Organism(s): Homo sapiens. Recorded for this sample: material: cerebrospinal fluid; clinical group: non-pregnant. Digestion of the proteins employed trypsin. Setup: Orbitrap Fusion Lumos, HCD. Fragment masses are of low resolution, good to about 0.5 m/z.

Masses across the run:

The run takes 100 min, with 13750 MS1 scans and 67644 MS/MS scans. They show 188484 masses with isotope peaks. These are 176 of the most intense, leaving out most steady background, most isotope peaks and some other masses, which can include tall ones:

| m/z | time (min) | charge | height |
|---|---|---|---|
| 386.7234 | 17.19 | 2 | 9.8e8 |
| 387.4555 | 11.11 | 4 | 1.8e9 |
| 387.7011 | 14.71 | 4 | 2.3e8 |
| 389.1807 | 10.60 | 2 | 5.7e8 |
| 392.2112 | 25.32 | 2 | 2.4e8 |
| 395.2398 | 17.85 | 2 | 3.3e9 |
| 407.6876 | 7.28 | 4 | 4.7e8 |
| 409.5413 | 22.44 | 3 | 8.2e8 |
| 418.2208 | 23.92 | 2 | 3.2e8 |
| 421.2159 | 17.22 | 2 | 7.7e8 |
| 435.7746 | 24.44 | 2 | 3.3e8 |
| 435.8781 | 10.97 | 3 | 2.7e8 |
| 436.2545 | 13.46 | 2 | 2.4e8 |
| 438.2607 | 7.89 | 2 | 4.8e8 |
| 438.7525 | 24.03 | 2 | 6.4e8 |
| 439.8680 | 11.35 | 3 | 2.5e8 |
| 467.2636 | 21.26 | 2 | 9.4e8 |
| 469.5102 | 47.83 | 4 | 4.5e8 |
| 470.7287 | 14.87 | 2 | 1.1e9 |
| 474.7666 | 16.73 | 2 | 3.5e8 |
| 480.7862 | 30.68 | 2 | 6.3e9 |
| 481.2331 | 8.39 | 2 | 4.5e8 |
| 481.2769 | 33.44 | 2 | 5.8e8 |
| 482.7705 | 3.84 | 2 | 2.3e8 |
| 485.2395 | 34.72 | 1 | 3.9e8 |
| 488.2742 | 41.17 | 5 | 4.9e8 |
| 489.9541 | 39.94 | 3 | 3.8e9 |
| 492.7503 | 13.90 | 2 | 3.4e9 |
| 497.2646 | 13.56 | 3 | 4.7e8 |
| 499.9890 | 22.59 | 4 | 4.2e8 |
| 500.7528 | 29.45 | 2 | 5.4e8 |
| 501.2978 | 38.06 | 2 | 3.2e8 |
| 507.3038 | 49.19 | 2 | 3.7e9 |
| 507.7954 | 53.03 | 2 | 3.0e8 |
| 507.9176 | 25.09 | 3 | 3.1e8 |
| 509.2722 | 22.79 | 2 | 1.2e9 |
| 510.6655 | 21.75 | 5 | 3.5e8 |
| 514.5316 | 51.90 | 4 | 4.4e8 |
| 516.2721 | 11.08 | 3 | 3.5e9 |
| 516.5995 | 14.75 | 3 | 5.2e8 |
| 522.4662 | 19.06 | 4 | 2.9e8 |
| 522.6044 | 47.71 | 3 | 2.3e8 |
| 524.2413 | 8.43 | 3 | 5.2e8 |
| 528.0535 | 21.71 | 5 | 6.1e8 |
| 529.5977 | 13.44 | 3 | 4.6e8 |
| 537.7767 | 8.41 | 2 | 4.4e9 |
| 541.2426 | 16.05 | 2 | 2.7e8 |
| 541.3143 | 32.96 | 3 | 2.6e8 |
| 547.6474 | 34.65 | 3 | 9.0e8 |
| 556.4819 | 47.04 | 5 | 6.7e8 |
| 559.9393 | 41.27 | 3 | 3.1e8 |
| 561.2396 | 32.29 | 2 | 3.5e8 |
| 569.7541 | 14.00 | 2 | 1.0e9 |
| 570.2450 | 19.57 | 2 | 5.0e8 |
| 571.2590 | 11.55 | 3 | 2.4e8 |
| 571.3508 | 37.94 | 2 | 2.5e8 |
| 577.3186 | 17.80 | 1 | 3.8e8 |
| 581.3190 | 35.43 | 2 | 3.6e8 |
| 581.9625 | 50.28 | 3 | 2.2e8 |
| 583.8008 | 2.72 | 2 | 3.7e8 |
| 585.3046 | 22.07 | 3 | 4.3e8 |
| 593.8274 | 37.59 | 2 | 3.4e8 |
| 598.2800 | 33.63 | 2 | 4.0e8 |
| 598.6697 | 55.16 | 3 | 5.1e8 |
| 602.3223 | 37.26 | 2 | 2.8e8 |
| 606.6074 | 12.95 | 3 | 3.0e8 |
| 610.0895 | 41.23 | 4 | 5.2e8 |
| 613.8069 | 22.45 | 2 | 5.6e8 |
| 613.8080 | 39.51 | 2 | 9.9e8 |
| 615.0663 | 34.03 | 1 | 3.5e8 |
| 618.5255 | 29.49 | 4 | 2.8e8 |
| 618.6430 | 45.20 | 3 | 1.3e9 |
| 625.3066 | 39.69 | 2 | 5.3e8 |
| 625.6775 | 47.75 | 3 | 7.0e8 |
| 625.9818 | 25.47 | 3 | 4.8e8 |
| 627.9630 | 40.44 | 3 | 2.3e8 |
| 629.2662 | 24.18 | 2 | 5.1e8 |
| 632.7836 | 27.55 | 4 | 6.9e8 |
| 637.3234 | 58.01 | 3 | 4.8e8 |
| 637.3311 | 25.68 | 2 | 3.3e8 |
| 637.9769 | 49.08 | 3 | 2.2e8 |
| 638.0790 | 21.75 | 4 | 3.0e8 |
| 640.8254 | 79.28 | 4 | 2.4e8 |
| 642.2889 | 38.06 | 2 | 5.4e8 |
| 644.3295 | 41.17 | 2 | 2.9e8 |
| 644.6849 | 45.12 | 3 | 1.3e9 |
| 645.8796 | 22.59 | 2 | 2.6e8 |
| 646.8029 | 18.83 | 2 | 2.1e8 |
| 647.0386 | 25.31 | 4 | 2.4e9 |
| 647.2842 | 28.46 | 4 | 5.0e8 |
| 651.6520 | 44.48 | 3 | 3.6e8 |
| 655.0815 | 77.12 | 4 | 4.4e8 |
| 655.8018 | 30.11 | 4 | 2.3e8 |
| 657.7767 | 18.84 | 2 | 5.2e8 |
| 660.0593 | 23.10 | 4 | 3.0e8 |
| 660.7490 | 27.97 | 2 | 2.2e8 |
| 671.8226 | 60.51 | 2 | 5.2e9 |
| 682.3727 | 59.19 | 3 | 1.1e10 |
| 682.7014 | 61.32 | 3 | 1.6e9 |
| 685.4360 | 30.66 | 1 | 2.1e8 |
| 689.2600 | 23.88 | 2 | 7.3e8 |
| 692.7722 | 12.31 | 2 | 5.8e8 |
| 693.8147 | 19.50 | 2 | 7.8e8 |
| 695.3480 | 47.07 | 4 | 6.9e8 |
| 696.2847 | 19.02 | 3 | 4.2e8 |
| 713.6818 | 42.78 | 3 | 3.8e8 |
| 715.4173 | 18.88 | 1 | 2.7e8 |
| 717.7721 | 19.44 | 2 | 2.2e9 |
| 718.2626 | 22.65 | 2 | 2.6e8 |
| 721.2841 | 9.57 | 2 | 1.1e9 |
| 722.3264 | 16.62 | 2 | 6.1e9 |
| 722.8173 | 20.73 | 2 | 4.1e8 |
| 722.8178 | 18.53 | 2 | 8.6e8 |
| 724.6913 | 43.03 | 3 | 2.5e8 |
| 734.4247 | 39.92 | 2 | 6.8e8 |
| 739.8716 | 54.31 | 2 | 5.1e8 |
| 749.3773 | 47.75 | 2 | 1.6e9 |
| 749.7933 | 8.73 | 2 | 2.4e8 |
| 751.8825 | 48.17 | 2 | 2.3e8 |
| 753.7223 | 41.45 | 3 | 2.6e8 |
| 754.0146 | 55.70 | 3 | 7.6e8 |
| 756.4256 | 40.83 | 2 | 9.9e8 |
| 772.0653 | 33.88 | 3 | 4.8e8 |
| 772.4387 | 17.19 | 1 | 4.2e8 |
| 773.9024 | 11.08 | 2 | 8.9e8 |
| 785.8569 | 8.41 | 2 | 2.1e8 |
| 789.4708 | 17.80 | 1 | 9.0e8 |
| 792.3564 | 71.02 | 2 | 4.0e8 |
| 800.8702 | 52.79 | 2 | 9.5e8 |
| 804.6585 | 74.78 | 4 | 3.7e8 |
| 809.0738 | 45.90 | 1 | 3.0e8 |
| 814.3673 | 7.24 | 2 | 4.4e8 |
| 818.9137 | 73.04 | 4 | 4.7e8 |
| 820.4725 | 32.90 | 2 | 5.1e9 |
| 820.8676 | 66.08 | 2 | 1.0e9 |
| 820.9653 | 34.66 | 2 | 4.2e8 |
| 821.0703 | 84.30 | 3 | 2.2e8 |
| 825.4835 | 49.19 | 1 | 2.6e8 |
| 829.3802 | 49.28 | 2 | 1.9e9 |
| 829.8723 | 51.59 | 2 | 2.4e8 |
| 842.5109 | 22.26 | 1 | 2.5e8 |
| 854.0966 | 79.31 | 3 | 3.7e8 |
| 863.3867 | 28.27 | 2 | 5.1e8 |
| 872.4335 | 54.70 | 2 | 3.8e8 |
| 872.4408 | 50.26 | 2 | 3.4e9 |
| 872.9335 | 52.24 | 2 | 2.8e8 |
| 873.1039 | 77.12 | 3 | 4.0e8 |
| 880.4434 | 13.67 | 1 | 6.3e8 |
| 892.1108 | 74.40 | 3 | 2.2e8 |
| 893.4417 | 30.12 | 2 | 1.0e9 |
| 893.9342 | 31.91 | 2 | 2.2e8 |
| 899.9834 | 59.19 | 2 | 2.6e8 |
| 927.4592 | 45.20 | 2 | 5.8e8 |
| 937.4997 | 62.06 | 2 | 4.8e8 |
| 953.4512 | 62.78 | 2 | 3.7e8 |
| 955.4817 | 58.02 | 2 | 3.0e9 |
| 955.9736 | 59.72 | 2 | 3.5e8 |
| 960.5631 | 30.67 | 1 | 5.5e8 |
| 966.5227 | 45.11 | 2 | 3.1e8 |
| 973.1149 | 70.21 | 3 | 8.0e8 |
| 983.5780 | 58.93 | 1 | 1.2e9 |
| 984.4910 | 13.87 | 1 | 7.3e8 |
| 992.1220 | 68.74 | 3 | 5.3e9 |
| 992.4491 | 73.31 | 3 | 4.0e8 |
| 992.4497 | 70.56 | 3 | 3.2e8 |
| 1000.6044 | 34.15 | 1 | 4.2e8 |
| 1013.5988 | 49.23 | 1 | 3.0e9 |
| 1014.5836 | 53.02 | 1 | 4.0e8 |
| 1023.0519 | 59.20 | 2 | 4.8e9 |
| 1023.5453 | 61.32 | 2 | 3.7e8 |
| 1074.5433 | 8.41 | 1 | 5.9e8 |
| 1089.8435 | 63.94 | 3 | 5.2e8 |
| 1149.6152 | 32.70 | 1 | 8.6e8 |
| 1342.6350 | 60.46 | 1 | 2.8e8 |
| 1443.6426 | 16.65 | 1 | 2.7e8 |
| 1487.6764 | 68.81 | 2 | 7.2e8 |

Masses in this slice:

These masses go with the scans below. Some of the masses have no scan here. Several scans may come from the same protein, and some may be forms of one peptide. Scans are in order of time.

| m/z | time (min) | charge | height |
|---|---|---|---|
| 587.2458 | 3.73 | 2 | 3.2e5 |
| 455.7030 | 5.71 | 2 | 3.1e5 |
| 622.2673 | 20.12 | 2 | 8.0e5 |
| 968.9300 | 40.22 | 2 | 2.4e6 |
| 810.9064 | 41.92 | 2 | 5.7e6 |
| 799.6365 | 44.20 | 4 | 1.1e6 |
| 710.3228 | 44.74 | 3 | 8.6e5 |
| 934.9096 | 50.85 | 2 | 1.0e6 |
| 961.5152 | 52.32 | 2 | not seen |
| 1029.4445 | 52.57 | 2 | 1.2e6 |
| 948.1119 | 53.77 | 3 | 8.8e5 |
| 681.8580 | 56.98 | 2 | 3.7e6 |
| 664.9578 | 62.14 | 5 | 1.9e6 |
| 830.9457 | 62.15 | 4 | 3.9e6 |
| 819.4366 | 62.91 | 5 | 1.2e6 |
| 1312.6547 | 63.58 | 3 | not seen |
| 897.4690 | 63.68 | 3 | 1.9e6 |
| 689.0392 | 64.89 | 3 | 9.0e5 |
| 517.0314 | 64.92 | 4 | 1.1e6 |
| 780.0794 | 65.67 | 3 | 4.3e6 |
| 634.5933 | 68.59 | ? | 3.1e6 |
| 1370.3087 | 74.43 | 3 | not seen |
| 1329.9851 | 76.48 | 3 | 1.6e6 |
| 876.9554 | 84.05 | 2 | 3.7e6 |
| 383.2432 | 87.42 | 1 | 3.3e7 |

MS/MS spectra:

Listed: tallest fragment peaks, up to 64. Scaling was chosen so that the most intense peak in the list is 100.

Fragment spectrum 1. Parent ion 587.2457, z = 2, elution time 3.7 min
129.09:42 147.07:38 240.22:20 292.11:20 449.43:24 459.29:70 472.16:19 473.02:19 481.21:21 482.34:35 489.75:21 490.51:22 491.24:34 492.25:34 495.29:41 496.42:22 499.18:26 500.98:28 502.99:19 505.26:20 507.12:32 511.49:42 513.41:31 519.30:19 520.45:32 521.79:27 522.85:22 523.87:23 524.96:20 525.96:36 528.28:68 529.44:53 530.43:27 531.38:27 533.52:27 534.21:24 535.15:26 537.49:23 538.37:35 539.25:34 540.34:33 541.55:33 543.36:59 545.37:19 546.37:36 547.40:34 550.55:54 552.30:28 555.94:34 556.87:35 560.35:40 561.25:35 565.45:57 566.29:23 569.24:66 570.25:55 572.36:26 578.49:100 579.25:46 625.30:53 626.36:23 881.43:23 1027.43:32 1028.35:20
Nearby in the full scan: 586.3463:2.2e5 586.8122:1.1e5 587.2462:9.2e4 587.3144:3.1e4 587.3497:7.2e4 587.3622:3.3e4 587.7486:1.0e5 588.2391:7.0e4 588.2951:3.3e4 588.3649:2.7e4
Sequence: GCDRDTYSEK
Assignment confidence: 0.95
Other contenders: nothing close
From: Calsyntenin-1 (CLSTN1, O94985)
Assignments: 129.09 (y1-18) | 147.07 (y1) | 507.12 (y8^2+) | 578.49 (precursor-18^2+) | 881.43 (y7-17 or b8-17) | 1027.43 (b9) | 1028.35 (b9 M+1)

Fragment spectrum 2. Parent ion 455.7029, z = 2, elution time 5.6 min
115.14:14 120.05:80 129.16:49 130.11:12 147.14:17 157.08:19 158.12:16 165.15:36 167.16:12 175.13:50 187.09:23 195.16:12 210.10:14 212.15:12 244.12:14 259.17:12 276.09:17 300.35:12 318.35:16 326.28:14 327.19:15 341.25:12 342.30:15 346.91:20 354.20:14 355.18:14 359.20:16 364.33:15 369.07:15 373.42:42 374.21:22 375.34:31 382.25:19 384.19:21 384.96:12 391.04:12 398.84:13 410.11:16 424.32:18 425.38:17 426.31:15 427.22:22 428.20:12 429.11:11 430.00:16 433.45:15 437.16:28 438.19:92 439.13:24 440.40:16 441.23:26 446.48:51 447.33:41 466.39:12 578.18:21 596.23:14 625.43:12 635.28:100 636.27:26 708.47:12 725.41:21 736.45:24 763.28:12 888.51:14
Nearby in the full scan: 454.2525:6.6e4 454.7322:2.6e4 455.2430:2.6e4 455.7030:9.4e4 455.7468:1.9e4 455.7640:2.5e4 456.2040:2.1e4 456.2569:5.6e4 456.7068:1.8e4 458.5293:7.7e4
Sequence: FQGHCYR
Assignment confidence: 0.95
Other contenders: nothing close
From: Neurocan core protein (NCAN, O14594) (or a close relative)
Assignments: 157.08 (y1-18) | 175.13 (y1) | 259.17 (b2-17) | 276.09 (b2) | 318.35 (y5^2+) | 382.25 (y6^2+) | 441.23 (y3) | 446.48 (precursor-18^2+) | 578.18 (y4) | 635.28 (y5) | 636.27 (y5 M+1) | 763.28 (y6)

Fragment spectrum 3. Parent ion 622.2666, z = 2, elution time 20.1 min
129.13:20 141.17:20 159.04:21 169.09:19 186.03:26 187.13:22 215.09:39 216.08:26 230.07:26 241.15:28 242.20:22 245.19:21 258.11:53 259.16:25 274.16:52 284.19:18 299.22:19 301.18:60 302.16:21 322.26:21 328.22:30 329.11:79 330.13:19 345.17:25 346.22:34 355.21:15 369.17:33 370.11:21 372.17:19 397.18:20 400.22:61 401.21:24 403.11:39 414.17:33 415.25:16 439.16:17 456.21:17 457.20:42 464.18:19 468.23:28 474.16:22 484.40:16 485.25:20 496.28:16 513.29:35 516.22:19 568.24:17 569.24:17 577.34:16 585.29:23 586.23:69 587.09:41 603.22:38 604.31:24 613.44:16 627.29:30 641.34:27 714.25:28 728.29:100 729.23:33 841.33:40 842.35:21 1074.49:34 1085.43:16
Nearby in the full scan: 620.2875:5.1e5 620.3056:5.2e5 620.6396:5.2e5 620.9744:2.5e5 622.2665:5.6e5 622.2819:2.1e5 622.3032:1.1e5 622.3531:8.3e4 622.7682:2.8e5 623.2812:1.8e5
Sequence: TGDEITYQ[Deamidated]C[Carbamidomethyl]R
Assignment confidence: 0.99
Other contenders: nothing close
From: Complement factor H (CFH, P08603)
Assignments: 159.04 (b2) | 274.16 (b3) | 403.11 (b4) | 464.18 (y3) | 516.22 (b5) | 613.44 (precursor-18^2+) | 627.29 (y4) | 728.29 (y5) | 729.23 (y5 M+1) | 841.33 (y6) | 842.35 (y6 M+1) | 1085.43 (y8)

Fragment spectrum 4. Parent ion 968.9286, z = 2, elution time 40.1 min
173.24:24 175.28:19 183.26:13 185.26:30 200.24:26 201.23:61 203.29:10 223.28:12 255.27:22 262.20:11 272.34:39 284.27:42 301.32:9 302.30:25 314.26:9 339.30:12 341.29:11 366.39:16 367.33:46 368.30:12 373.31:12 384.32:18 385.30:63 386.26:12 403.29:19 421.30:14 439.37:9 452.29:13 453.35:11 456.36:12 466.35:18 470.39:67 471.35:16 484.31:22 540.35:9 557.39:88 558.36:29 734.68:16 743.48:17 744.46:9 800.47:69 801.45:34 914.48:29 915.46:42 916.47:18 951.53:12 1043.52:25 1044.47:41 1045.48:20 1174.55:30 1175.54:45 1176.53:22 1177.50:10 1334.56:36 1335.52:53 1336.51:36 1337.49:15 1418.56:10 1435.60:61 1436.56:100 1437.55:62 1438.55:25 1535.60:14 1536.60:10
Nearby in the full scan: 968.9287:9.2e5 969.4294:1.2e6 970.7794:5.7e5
Sequence: AQTTVTC[Carbamidomethyl]MEN[Deamidated]GWSPTPR
Assignment confidence: 0.65
Other contenders: AQ[Deamidated]TTVTC[Carbamidomethyl]MENGWSPTPR - 0.30
From: Complement factor H (CFH, P08603)
Assignments for the leading candidate: 175.28 (y1) | 183.26 (b2-17) | 200.24 (b2) | 255.27 (y2-17) | 272.34 (y2) | 284.27 (b3-17) | 301.32 (b3) | 373.31 (y3) | 384.32 (b4-18) | 385.30 (b4-17) | 386.26 (b4-17 M+1) | 452.29 (y4-18) | 470.39 (y4) | 471.35 (y4 M+1) | 484.31 (b5-17) | 540.35 (y5-17) | 557.39 (y5) | 558.36 (y5 M+1) | 743.48 (y6) | 800.47 (y7) | 801.45 (y7 M+1) | 915.46 (y8) | 916.47 (y8 M+1) | 1044.47 (y9) | 1045.48 (y9 M+1) | 1175.54 (y10) | 1335.52 (y11) | 1336.51 (y11 M+1) | 1418.56 (y12-18) | 1436.56 (y12) | 1437.55 (y12 M+1) | 1535.60 (y13) | 1536.60 (y13 M+1)

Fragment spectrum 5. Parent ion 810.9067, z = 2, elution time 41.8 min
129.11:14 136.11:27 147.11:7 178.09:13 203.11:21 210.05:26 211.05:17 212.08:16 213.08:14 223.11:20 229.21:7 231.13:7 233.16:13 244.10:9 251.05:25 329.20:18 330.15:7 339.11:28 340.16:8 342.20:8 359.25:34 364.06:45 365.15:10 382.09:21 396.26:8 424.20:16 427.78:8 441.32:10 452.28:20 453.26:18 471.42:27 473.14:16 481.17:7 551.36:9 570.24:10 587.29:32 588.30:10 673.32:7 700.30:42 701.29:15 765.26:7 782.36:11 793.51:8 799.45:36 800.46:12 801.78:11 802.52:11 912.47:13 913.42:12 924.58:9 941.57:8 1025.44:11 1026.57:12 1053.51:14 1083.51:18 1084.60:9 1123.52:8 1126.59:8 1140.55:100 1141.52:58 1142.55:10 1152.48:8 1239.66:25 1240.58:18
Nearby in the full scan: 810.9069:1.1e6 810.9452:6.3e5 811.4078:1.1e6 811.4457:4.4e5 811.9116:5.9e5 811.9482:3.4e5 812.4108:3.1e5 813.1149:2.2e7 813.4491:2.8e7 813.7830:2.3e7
Sequence: YSMVGGNLVINNPDK
Assignment confidence: 0.99
Other contenders: nothing close
From: Contactin-1 (CNTN1, Q12860)
Assignments: 129.11 (y1-18) | 147.11 (y1) | 223.11 (a2) | 244.10 (y2-18) | 251.05 (b2) | 359.25 (y3) | 364.06 (b3-18) | 365.15 (b3-18 M+1) | 382.09 (b3) | 473.14 (y4) | 481.17 (b4) | 570.24 (y5-17) | 587.29 (y5) | 588.30 (y5 M+1) | 700.30 (y6) | 701.29 (y6 M+1) | 782.36 (y7-17) | 799.45 (y7) | 800.46 (y7 M+1) | 801.78 (precursor-18^2+) | 912.47 (y8) | 1026.57 (y9) | 1083.51 (y10) | 1084.60 (y10 M+1) | 1123.52 (y11-17) | 1140.55 (y11) | 1141.52 (y11 M+1) | 1239.66 (y12) | 1240.58 (y12 M+1)

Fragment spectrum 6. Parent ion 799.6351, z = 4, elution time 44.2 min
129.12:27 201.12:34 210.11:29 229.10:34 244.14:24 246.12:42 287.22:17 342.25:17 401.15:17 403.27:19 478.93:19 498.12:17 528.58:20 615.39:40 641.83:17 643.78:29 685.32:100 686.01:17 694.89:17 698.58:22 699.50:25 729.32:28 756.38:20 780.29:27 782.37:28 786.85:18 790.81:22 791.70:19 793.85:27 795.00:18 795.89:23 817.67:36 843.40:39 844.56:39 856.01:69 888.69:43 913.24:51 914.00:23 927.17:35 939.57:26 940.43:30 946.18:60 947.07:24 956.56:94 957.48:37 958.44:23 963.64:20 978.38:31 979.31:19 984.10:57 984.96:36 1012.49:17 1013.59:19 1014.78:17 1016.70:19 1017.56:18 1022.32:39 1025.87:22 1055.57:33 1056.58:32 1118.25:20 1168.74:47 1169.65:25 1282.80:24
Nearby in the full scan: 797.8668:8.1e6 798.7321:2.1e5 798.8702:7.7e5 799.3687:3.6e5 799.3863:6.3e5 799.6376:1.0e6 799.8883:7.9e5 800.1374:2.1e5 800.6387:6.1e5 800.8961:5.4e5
Sequence: MNNGDVDLTSDRYSMVGGNLVINNPDKQK as its M+1 isotope
Assignment confidence: 0.45
Other contenders: MNN[Deamidated]GDVDLTSDRYSMVGGNLVINNPDKQK - 0.25
From: Contactin-1 (CNTN1, Q12860), if the peptide is right
Assignments for the leading candidate: 129.12 (y1-18) | 229.10 (b2-17) | 246.12 (b2) | 403.27 (y3) | 478.93 (y8^2+) | 528.58 (y9^2+) | 615.39 (y5) | 641.83 (y11^2+) | 729.32 (y6 or b7-17) | 843.40 (y7) | 888.69 (y24^3+) | 927.17 (y25^3+) | 946.18 (y26^3+) | 956.56 (y8) | 957.48 (y8 M+1) | 984.10 (y27^3+) | 1055.57 (y9) | 1118.25 (y20^2+) | 1168.74 (y10) | 1169.65 (y10 M+1) | 1282.80 (y11 or y23^2+)

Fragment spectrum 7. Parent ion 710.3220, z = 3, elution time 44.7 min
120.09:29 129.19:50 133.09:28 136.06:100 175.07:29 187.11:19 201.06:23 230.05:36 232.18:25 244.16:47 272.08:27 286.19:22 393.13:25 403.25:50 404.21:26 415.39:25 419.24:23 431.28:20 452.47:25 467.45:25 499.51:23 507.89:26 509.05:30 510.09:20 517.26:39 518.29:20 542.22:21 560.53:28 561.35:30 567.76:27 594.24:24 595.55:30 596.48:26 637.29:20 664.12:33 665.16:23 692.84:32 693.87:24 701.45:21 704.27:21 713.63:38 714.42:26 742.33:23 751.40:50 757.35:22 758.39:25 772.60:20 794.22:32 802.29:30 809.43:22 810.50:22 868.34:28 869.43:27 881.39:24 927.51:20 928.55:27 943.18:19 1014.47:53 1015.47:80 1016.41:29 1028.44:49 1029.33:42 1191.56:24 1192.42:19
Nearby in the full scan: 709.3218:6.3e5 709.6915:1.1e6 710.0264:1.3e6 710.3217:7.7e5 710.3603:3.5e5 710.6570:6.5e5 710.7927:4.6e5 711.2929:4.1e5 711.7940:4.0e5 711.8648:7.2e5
Sequence: KCYFPYLENGYNQNYGR
Assignment confidence: 0.99
Other contenders: nothing close
From: Complement factor H (CFH, P08603) (or a close relative)
Assignments: 120.09 (immonium F) | 136.06 (immonium Y) | 175.07 (y1) | 232.18 (y2 or b2) | 509.05 (y4) | 542.22 (b4) | 637.29 (y5) | 664.12 (y11^2+) | 751.40 (y6) | 794.22 (y13^2+) | 802.29 (b6) | 868.34 (y14^2+ or b14^2+)

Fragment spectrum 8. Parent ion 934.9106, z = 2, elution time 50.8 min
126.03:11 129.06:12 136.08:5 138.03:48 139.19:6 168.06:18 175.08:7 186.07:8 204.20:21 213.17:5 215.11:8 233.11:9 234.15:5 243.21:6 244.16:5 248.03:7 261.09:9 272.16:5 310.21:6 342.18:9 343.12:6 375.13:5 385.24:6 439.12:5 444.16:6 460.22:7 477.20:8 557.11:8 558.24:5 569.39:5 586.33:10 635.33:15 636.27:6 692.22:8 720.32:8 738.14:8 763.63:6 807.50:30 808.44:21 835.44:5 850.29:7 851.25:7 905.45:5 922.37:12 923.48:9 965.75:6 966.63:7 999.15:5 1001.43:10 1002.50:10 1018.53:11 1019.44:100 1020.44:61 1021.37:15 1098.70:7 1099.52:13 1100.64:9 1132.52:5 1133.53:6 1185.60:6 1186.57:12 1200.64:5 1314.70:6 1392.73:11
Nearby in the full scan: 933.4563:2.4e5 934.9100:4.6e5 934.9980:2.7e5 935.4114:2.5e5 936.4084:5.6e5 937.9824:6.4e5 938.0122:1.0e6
Sequence: SC[Carbamidomethyl]DNPYIPN[Deamidated]GDYSPLR
Assignment confidence: 0.40
Other contenders: nothing close
From: Complement factor H (CFH, P08603), if the peptide is right
Assignments: 136.08 (immonium Y) | 175.08 (y1) | 248.03 (b2) | 385.24 (y3) | 460.22 (b4-17) | 477.20 (b4) | 557.11 (b5-17) | 635.33 (y5) | 636.27 (y5 M+1) | 720.32 (b6-17) | 807.50 (y7) | 850.29 (b7) | 905.45 (y8-17) | 922.37 (y8) | 923.48 (y8 M+1) | 1001.43 (y9-18) | 1002.50 (y9-17) | 1019.44 (y9) | 1020.44 (y9 M+1) | 1132.52 (y10) | 1392.73 (y12)

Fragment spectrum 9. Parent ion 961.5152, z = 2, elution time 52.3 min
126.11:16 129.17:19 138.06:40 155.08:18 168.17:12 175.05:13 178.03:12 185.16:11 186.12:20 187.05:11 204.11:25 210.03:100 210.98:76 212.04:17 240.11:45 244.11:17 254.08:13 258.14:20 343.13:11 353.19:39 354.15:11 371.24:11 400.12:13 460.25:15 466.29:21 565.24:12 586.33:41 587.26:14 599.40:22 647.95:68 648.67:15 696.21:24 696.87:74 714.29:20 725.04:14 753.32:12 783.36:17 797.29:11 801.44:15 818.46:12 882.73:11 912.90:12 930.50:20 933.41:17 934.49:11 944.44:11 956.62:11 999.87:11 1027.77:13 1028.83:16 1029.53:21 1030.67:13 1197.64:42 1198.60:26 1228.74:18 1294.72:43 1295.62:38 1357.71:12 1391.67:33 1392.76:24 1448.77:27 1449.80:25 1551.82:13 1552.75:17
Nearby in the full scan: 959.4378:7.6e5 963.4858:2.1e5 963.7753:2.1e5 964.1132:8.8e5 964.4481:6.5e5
Sequence: GTVLCGPPPAVENASLIGAR
Assignment confidence: 0.99
Other contenders: nothing close
From: Neurocan core protein (NCAN, O14594)
Assignments: 175.05 (y1) | 240.11 (b3-18) | 258.14 (b3) | 343.13 (a4) | 353.19 (b4-18) | 354.15 (b4-18 M+1) | 371.24 (b4) | 599.40 (y12^2+ or y6-17) | 647.95 (y13^2+) | 696.87 (y14^2+) | 725.04 (y15^2+) | 783.36 (y8-18) | 801.44 (y8) | 882.73 (y18^2+) | 930.50 (y9) | 1029.53 (y10) | 1030.67 (y10 M+1) | 1197.64 (y12) | 1198.60 (y12 M+1) | 1294.72 (y13) | 1295.62 (y13 M+1) | 1391.67 (y14) | 1392.76 (y14 M+1) | 1448.77 (y15) | 1449.80 (y15 M+1) | 1551.82 (y16)

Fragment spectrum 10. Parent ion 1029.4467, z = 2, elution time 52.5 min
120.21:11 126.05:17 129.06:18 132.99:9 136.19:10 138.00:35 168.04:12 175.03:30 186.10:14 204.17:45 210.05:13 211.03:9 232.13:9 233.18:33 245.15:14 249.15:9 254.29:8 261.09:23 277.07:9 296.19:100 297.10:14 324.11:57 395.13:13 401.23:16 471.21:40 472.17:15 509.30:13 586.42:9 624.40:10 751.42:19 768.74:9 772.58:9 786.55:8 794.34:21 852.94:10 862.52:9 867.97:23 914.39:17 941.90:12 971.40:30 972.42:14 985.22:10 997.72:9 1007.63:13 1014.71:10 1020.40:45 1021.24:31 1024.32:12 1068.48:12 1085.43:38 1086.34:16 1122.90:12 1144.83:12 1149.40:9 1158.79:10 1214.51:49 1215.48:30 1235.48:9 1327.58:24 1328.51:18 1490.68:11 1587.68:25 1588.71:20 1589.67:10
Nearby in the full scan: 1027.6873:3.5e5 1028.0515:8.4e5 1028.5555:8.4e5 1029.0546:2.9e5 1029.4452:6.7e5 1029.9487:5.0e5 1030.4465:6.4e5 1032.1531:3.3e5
Against scan 7, this peptide measures about 71.07 Da lighter. Shared peaks include scan 7's y1, y4, y6 and y13^2+. Moved by the same mass: that scan's b4 to 471.21 (b3 here).
Sequence: C[Carbamidomethyl]YFPYLENGYNQNYGR
Assignment confidence: 0.99
Other contenders: nothing close
From: Complement factor H (CFH, P08603) (or a close relative)
Assignments: 120.21 (immonium F) | 132.99 (a1) | 136.19 (immonium Y) | 175.03 (y1) | 232.13 (y2) | 296.19 (a2) | 324.11 (b2) | 395.13 (y3) | 471.21 (b3) | 472.17 (b3 M+1) | 509.30 (y4) | 751.42 (y6) | 794.34 (y13^2+) | 867.97 (y14^2+) | 914.39 (y7) | 971.40 (y8) | 972.42 (y8 M+1) | 1020.40 (precursor-18^2+) | 1068.48 (y9-17) | 1085.43 (y9) | 1086.34 (y9 M+1) | 1214.51 (y10) | 1215.48 (y10 M+1) | 1327.58 (y11) | 1328.51 (y11 M+1) | 1490.68 (y12) | 1587.68 (y13) | 1588.71 (y13 M+1)

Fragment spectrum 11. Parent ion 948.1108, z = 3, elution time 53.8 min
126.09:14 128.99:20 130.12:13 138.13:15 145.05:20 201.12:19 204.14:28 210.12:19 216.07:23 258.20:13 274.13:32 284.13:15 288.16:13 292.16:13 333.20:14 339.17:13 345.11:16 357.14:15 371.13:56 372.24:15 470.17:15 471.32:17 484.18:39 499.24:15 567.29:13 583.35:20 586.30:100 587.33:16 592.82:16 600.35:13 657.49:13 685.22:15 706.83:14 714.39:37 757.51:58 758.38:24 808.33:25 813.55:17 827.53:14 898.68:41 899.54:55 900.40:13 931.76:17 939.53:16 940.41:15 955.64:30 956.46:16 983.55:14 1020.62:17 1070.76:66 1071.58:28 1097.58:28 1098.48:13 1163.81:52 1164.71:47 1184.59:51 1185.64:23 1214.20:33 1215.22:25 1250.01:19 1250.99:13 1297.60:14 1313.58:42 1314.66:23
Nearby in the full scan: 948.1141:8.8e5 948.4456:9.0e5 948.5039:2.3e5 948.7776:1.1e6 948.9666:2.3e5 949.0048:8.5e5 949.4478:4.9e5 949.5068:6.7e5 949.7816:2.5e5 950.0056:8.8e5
Sequence: SGAQ[Deamidated]ATWTELPWPHEKVDGALC[Carbamidomethyl]MEK
Assignment confidence: 0.95
Other contenders: nothing close
From: Hemopexin (HPX, P02790)
Assignments: 128.99 (y1-18) | 145.05 (b2) | 204.14 (y3^2+) | 216.07 (b3) | 258.20 (y2-18) | 284.13 (y4^2+) | 345.11 (b4) | 499.24 (b6-18) | 567.29 (y4) | 685.22 (b7-18) | 757.51 (y13^2+) | 808.33 (y7) | 898.68 (y15^2+) | 955.64 (y16^2+) | 1070.76 (y18^2+) | 1163.81 (y19^2+) | 1214.20 (y20^2+) | 1250.01 (y21^2+)

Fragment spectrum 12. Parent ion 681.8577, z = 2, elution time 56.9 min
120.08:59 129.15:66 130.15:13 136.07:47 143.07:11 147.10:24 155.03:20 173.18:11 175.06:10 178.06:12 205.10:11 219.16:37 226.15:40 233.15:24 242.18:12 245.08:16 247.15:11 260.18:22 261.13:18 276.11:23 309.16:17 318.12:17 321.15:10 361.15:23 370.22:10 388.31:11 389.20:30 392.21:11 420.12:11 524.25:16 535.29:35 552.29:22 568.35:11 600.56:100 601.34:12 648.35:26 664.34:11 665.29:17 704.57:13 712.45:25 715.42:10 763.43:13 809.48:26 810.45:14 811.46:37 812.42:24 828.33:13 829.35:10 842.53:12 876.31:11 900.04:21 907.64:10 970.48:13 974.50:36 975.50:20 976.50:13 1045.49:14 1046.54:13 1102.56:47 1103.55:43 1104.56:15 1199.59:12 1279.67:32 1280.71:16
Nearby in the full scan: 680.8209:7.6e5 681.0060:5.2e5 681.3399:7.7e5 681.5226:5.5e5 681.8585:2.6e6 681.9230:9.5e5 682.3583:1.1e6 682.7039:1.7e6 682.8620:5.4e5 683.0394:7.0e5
Sequence: YPGAYYIFQIK
Assignment confidence: 0.99
Other contenders: nothing close
From: Fibulin-5 (FBLN5, Q9UBX5)
Assignments: 120.08 (immonium F) | 129.15 (y1-18) | 147.10 (y1) | 233.15 (a2) | 242.18 (y2-18) | 260.18 (y2) | 261.13 (b2) | 318.12 (b3) | 361.15 (a4) | 370.22 (y3-18) | 388.31 (y3) | 389.20 (b4) | 524.25 (a5) | 535.29 (y4) | 552.29 (b5) | 600.56 (y10^2+) | 648.35 (y5) | 715.42 (b6) | 811.46 (y6) | 812.42 (y6 M+1) | 828.33 (b7) | 974.50 (y7) | 1045.49 (y8) | 1102.56 (y9) | 1199.59 (y10)

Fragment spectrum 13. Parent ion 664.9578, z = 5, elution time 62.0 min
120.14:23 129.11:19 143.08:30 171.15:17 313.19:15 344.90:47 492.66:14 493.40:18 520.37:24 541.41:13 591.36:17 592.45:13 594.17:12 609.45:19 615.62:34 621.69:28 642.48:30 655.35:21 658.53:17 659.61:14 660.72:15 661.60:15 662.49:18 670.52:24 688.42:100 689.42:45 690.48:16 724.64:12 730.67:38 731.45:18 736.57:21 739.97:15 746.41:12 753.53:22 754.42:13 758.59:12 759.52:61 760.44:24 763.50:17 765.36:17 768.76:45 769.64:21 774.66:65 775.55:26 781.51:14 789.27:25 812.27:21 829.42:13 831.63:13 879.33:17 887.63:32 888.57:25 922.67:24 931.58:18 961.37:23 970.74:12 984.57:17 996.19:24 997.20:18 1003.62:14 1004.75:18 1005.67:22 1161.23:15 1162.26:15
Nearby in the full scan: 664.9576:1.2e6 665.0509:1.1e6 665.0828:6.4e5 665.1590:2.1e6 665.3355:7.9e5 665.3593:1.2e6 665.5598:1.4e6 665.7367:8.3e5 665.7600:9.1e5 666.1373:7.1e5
Sequence: EC[Carbamidomethyl]SKLPLRITYYHLSFPTNIQAPAVVFR
Assignment confidence: 0.90
Other contenders: nothing close
From: Isoform C of Fibulin-1 (FBLN1, P23142-4)
Assignments: 120.14 (immonium F) | 344.90 (y6^2+) | 520.37 (y4) | 591.36 (y5) | 670.52 (y6-18 or b16^3+) | 688.42 (y6) | 689.42 (y6 M+1) | 730.67 (y13^2+) | 759.52 (y7) | 760.44 (y7 M+1) | 831.63 (b13^2+) | 887.63 (y8) | 922.67 (b15-18^2+) | 931.58 (b15^2+) | 984.57 (b8) | 996.19 (b16-18^2+) | 1161.23 (b19^2+)

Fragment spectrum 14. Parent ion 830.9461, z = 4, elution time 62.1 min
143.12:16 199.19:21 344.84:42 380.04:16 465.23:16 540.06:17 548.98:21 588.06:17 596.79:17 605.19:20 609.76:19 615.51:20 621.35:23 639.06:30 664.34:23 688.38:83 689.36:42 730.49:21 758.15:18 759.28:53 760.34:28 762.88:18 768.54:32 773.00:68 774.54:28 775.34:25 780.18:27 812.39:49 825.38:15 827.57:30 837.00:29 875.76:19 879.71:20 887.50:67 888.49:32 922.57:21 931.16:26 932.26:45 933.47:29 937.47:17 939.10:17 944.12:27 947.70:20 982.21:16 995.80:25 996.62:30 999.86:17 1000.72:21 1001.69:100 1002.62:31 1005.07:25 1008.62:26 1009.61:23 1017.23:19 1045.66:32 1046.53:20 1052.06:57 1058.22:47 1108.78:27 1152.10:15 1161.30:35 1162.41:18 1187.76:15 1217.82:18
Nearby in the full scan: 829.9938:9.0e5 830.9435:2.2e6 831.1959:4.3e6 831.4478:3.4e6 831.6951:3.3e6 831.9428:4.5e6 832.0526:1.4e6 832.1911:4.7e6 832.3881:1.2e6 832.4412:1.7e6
The same neutral mass as scan 13, at another charge and at about the same time. Shared peaks include that scan's b19^2+, y6, y6^2+, y7 and y8.
Sequence: EC[Carbamidomethyl]SKLPLRITYYHLSFPTNIQAPAVVFR
Assignment confidence: 0.90
Other contenders: nothing close
From: Isoform C of Fibulin-1 (FBLN1, P23142-4)
Assignments: 344.84 (y6^2+) | 688.38 (y6) | 689.36 (y6 M+1) | 730.49 (y13^2+ or b18-18^3+) | 759.28 (y7) | 760.34 (y7 M+1) | 762.88 (b12^2+) | 812.39 (b20^3+) | 887.50 (y8) | 888.49 (y8 M+1) | 922.57 (b15-18^2+) | 1000.72 (y9 or b26^3+) | 1005.07 (b16^2+) | 1152.10 (b19-18^2+) | 1161.30 (b19^2+) | 1217.82 (b20^2+)

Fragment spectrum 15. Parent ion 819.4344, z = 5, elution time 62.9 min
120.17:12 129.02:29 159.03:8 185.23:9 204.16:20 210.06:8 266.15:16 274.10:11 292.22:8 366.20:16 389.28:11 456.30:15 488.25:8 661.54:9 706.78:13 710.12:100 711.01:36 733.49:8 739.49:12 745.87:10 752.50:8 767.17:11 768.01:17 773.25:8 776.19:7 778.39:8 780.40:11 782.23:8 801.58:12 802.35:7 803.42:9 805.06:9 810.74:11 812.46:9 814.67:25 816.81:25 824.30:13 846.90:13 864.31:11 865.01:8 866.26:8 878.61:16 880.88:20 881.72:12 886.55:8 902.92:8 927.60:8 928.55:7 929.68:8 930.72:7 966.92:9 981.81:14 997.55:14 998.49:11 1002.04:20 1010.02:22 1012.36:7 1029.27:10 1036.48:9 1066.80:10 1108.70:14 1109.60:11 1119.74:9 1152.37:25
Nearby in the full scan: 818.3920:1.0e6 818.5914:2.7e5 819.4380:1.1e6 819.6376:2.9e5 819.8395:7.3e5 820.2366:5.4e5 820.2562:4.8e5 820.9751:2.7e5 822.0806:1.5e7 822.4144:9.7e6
Sequence: HKPWLEPTYHGIVTEN[Deamidated]DNTVLLDPPLIALDKDAPLR as its M+1 isotope
Assignment confidence: 0.70
Other contenders: HKPWLEPTYHGIVTENDN[Deamidated]TVLLDPPLIALDKDAPLR as its M+1 isotope - 0.15
From: Calsyntenin-1 (CLSTN1, O94985)
Assignments for the leading candidate: 159.03 (immonium W) | 266.15 (b2) | 456.30 (y4) | 661.54 (y12^2+) | 710.12 (y13^2+) | 778.39 (b20^3+) | 814.67 (y7) | 878.61 (y24^3+) | 927.60 (y8) | 1010.02 (b17^2+) | 1108.70 (b19-18^2+)

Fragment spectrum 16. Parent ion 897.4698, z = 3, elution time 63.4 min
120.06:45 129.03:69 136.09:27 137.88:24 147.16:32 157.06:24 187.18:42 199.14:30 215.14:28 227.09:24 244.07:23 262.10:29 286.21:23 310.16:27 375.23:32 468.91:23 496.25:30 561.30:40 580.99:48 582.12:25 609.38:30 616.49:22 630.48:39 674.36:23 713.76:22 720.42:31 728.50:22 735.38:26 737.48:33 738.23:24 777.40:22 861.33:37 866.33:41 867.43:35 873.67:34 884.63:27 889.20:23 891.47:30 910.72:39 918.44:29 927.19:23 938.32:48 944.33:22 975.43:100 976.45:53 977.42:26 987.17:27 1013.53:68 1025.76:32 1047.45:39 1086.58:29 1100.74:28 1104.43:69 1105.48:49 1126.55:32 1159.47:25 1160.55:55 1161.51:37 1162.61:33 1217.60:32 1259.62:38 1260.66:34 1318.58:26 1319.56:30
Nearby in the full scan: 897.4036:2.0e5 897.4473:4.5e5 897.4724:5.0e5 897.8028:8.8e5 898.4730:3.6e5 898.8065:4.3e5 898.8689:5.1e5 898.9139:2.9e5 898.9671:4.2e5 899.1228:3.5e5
Sequence: GVQ[Deamidated]IQAHPSQLVLTLEGEDLGELDK
Assignment confidence: 0.90
Other contenders: GVQIQ[Deamidated]AHPSQLVLTLEGEDLGELDK - 0.05
From: Calsyntenin-1 (CLSTN1, O94985)
Assignments for the leading candidate: 129.03 (a2 or y1-18) | 147.16 (y1) | 157.06 (b2) | 244.07 (y2-18) | 262.10 (y2) | 286.21 (b3) | 375.23 (y3) | 561.30 (y5) | 580.99 (b11^2+) | 609.38 (y11^2+) | 630.48 (b12^2+) | 674.36 (y6) | 728.50 (b14-18^2+) | 735.38 (b7) | 737.48 (b14^2+) | 918.44 (y8) | 975.43 (y9) | 976.45 (y9 M+1) | 1047.45 (b10) | 1104.43 (y10) | 1105.48 (y10 M+1) | 1160.55 (b11) | 1161.51 (b11 M+1) | 1217.60 (y11) | 1259.62 (b12) | 1260.66 (b12 M+1) | 1318.58 (y12)

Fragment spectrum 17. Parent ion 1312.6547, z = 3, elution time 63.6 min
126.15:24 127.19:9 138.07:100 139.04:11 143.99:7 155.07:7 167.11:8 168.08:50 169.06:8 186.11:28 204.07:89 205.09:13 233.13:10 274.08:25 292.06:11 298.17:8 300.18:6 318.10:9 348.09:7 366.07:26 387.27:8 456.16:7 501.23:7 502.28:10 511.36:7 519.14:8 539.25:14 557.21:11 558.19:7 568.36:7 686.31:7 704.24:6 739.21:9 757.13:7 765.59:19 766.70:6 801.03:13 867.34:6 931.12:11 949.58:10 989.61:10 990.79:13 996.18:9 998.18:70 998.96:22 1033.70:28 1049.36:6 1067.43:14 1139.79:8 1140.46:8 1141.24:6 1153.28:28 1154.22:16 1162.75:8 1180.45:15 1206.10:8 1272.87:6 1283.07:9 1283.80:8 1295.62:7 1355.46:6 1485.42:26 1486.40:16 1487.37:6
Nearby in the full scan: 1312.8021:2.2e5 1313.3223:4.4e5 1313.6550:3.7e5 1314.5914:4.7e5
Sequence: GPYSNPYSTPYSGPYPAAAPPLSAPNYPTISRPLICR
Assignment confidence: 0.90
Other contenders: nothing close
From: Fibulin-5 (FBLN5, Q9UBX5)
Assignments: 155.07 (b2) | 300.18 (b3-18) | 318.10 (b3) | 387.27 (b4-18) | 501.23 (b5-18) | 502.28 (b5-17) | 519.14 (b5) | 765.59 (y13^2+) | 801.03 (y14^2+) | 949.58 (y17^2+ or b9-18) | 990.79 (y28^3+) | 998.18 (y18^2+) | 1033.70 (y19^2+) | 1153.28 (y22^2+) | 1283.07 (y24^2+) | 1355.46 (y26^2+) | 1485.42 (y28^2+)

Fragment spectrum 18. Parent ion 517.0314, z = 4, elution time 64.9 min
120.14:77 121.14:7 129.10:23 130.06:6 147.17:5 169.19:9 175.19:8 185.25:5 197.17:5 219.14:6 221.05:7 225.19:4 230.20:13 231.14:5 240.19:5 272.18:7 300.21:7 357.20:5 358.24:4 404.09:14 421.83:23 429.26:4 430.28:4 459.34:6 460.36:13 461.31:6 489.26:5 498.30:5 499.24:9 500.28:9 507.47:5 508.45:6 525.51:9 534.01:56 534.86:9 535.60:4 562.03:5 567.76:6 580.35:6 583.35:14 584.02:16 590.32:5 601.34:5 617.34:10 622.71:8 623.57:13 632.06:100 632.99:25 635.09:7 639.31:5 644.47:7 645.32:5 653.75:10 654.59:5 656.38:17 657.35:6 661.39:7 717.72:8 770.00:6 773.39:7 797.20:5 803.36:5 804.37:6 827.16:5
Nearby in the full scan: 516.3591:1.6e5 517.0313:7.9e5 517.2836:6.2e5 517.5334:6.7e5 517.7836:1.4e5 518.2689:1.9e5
Sequence: WLLNEFPVFITMDKRR
Assignment confidence: 0.99
Other contenders: nothing close
From: Contactin-1 (CNTN1, Q12860)
Assignments: 120.14 (immonium F) | 175.19 (y1) | 230.20 (y3^2+) | 272.18 (a2) | 300.21 (b2) | 404.09 (y6^2+) | 421.83 (y10^3+) | 459.34 (y3) | 460.36 (y7^2+) | 499.24 (a4) | 534.01 (y8^2+) | 583.35 (y9^2+) | 632.06 (y10^2+) | 656.38 (b5) | 657.35 (b5 M+1) | 770.00 (y12^2+) | 803.36 (b6) | 827.16 (y13^2+)

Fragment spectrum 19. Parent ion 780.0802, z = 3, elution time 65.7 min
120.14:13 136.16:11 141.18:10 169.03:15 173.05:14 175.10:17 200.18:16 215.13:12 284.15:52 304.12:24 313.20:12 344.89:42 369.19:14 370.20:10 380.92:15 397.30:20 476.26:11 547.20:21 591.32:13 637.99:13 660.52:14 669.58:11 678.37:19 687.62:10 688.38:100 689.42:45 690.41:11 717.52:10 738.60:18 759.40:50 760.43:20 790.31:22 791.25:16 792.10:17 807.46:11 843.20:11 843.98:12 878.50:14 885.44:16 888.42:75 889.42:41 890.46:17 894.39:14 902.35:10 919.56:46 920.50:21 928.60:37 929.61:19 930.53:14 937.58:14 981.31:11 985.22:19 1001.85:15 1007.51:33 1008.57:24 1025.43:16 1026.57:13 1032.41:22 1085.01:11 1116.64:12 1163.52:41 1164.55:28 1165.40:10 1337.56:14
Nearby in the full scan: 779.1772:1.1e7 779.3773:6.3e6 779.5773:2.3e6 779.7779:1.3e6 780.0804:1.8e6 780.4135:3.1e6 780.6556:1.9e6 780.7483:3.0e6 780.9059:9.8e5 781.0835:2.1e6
Compared with scan 13, the neutral mass is about 982.53 Da lighter. The peaks in common include scan 13's y5, y6, y6^2+ and y7. Shifted by that mass, divided by the ion's charge: scan 13's b19^2+ to 669.58 (b11^2+ here).
Sequence: ITYYHLSFPTNIQ[Deamidated]APAVVFR
Assignment confidence: 0.98
Other contenders: nothing close
From: Isoform C of Fibulin-1 (FBLN1, P23142-4)
Assignments: 120.14 (immonium F) | 136.16 (immonium Y) | 175.10 (y1) | 215.13 (b2) | 304.12 (y2-18) | 344.89 (y6^2+) | 591.32 (y5) | 669.58 (b11^2+) | 678.37 (b5) | 688.38 (y6) | 689.42 (y6 M+1) | 759.40 (y7) | 760.43 (y7 M+1) | 790.31 (b13^2+) | 878.50 (b7) | 888.42 (y8) | 889.42 (y8 M+1) | 981.31 (y17^2+) | 1007.51 (b8-18) | 1008.57 (b8-18 M+1) | 1025.43 (b8) | 1026.57 (b8 M+1) | 1337.56 (b11)

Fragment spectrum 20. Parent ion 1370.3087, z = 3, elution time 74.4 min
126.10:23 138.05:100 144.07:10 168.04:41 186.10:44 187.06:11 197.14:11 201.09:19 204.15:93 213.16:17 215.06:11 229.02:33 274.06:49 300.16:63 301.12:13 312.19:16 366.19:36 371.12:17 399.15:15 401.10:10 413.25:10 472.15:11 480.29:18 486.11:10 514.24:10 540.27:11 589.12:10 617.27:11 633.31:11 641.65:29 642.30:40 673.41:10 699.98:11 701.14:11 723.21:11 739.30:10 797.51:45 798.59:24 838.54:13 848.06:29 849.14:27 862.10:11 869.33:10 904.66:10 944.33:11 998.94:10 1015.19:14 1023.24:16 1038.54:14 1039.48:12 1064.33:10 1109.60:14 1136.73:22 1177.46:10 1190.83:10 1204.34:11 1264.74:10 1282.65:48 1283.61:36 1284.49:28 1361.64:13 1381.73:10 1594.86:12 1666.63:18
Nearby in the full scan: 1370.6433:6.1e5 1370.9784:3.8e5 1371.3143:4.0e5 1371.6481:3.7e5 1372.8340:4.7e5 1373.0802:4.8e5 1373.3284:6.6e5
Sequence: VEAVDADC[Carbamidomethyl]SPQ[Deamidated]FSQIC[Carbamidomethyl]SYEIITPDVPFTVDKDGYIK as its M+1 isotope
Assignment confidence: 0.45
Other contenders: VEAVDADC[Carbamidomethyl]SPQFSQ[Deamidated]IC[Carbamidomethyl]SYEIITPDVPFTVDKDGYIK as its M+1 isotope - 0.45
From: Calsyntenin-1 (CLSTN1, O94985)
Assignments for the leading candidate: 201.09 (a2) | 229.02 (b2) | 300.16 (b3) | 371.12 (a4) | 399.15 (b4) | 480.29 (y4) | 514.24 (b5) | 642.30 (y11^2+) | 723.21 (y6) | 797.51 (y14^2+) | 838.54 (y7) | 848.06 (y15^2+) | 904.66 (y16^2+) | 1038.54 (y9) | 1039.48 (y9 M+1) | 1282.65 (y11) | 1283.61 (y11 M+1) | 1381.73 (y12)

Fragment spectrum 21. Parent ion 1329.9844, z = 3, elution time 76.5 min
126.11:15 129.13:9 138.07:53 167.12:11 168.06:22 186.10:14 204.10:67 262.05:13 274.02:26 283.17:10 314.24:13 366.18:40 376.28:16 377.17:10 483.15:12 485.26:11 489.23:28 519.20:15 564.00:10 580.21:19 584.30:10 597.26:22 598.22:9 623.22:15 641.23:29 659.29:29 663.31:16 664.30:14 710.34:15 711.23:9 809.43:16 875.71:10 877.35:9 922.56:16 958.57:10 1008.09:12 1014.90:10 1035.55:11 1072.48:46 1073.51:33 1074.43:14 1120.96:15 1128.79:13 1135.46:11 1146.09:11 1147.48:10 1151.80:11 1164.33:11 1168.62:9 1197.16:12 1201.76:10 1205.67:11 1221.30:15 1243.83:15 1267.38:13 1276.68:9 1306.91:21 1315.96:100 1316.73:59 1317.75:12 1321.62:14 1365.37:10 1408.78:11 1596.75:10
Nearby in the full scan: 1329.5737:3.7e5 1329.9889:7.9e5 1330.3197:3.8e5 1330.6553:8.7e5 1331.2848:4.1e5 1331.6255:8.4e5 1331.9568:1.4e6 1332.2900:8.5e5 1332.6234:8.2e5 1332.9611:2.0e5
Sequence: SSGTGQ[Deamidated]GTPFSYSVPGQANEIVLLEAGHEPMELLINDK as its M+1 isotope
Assignment confidence: 0.85
Other contenders: nothing close
From: Neuronal pentraxin receptor (NPTXR, O95502)
Assignments: 129.13 (y1-18) | 204.10 (a3) | 262.05 (y2) | 376.28 (y3) | 489.23 (y4) | 519.20 (b6) | 584.30 (y5-18) | 659.29 (b8-18) | 958.57 (y8-17) | 1072.48 (y9) | 1073.51 (y9 M+1) | 1201.76 (y10) | 1267.38 (y23^2+) | 1315.96 (y24^2+) | 1321.62 (y11-17) | 1365.37 (y25^2+) | 1408.78 (y26^2+)

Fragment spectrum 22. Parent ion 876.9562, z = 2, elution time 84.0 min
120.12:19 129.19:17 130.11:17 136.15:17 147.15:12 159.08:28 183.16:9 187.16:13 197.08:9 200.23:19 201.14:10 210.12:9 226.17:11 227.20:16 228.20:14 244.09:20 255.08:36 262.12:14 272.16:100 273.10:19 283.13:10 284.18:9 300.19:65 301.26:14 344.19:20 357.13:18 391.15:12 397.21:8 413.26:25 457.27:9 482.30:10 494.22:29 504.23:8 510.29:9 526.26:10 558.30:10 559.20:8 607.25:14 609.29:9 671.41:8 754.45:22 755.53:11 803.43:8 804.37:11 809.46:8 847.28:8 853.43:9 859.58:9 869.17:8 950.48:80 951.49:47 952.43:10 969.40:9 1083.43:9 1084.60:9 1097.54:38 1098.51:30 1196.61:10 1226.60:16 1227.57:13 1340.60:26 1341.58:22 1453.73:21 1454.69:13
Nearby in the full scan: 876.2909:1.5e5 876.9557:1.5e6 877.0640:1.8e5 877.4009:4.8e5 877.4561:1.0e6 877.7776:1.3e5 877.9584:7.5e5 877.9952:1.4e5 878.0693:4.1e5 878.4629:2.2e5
Relative to scan 18, the neutral mass is about 312.20 Da lighter. Recurring here: scan 18's b2 and b6. Shifted by that mass: that scan's y3 to 147.15 (y1 here).
Sequence: WLLNEFPVFITMDK
Assignment confidence: 0.99
Other contenders: nothing close
From: Contactin-1 (CNTN1, Q12860)
Assignments: 120.12 (immonium F) | 147.15 (y1) | 244.09 (y2-18) | 262.12 (y2) | 272.16 (a2) | 300.19 (b2) | 413.26 (b3) | 494.22 (y4) | 510.29 (b4-17) | 607.25 (y5) | 754.45 (y6) | 755.53 (y6 M+1) | 803.43 (b6) | 853.43 (y7) | 950.48 (y8) | 951.49 (y8 M+1) | 1097.54 (y9) | 1098.51 (y9 M+1) | 1226.60 (y10) | 1227.57 (y10 M+1) | 1340.60 (y11) | 1341.58 (y11 M+1) | 1453.73 (y12) | 1454.69 (y12 M+1)

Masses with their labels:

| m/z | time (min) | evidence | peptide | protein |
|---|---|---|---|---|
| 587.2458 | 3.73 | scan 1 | GCDRDTYSEK | CLSTN1 |
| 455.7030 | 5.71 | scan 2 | FQGHCYR | NCAN (or a close relative) |
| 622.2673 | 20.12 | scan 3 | TGDEITYQ[Deamidated]C[Carbamidomethyl]R | CFH |
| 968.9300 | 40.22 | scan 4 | AQTTVTC[Carbamidomethyl]MEN[Deamidated]GWSPTPR (site uncertain) | CFH |
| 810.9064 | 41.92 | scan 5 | YSMVGGNLVINNPDK | CNTN1 |
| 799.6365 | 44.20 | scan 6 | MNNGDVDLTSDRYSMVGGNLVINNPDKQK as its M+1 isotope (only a guess) | CNTN1, if the peptide is right |
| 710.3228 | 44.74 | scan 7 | KCYFPYLENGYNQNYGR | CFH (or a close relative) |
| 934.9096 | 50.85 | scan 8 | SC[Carbamidomethyl]DNPYIPN[Deamidated]GDYSPLR (only a guess) | CFH, if the peptide is right |
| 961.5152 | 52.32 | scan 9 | GTVLCGPPPAVENASLIGAR | NCAN |
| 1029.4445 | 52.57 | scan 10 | C[Carbamidomethyl]YFPYLENGYNQNYGR | CFH (or a close relative) |
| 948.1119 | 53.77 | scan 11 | SGAQ[Deamidated]ATWTELPWPHEKVDGALC[Carbamidomethyl]MEK | HPX |
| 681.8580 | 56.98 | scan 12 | YPGAYYIFQIK | FBLN5 |
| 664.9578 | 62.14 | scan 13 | EC[Carbamidomethyl]SKLPLRITYYHLSFPTNIQAPAVVFR | FBLN1 |
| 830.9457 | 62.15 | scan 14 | EC[Carbamidomethyl]SKLPLRITYYHLSFPTNIQAPAVVFR | FBLN1 |
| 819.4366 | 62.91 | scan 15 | HKPWLEPTYHGIVTEN[Deamidated]DNTVLLDPPLIALDKDAPLR as its M+1 isotope (uncertain) | CLSTN1 |
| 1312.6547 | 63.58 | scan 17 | GPYSNPYSTPYSGPYPAAAPPLSAPNYPTISRPLICR | FBLN5 |
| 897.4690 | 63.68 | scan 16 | GVQ[Deamidated]IQAHPSQLVLTLEGEDLGELDK (site uncertain) | CLSTN1 |
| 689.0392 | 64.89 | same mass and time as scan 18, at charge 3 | WLLNEFPVFITMDKRR | CNTN1 |
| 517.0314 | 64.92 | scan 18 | WLLNEFPVFITMDKRR | CNTN1 |
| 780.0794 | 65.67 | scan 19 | ITYYHLSFPTNIQ[Deamidated]APAVVFR | FBLN1 |
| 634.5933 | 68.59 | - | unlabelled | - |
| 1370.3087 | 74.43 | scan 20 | VEAVDADC[Carbamidomethyl]SPQ[Deamidated]FSQIC[Carbamidomethyl]SYEIITPDVPFTVDKDGYIK as its M+1 isotope (uncertain) | CLSTN1 |
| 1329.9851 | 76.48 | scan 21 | SSGTGQ[Deamidated]GTPFSYSVPGQANEIVLLEAGHEPMELLINDK as its M+1 isotope | NPTXR |
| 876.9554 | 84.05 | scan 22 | WLLNEFPVFITMDK | CNTN1 |
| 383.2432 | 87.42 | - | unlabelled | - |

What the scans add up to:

- Scans 1, 15, 16 and 20: 4 peptides of Calsyntenin-1 (CLSTN1, O94985). These scans cover residues 34-69, 185-220, 313-322 and 576-600 of its 981 residues.
- Scans 2 and 9: 2 peptides of Neurocan core protein (NCAN, O14594). These scans cover residues 1095-1101 and 1211-1230 of its 1321 residues. 1 of the peptides could also come from a close relative.
- Scans 3, 4, 7 and 10: 4 peptides of Complement factor H (CFH, P08603). These scans cover residues 286-295, 388-404 and 425-441 of its 1231 residues. 2 of the peptides could also come from a close relative. Scan 8 may belong here too.
- Scans 5, 18 and 22: 3 peptides of Contactin-1 (CNTN1, Q12860). These scans cover residues 91-105 and 172-187 of its 1018 residues. Scan 6 may belong here too.
- Scans 12 and 17: 2 peptides of Fibulin-5 (FBLN5, Q9UBX5). These scans cover residues 78-114 and 374-384 of its 448 residues.
- Scans 13, 14 and 19: 2 peptides of Isoform C of Fibulin-1 (FBLN1, P23142-4). These scans cover residues 578-605 of its 683 residues.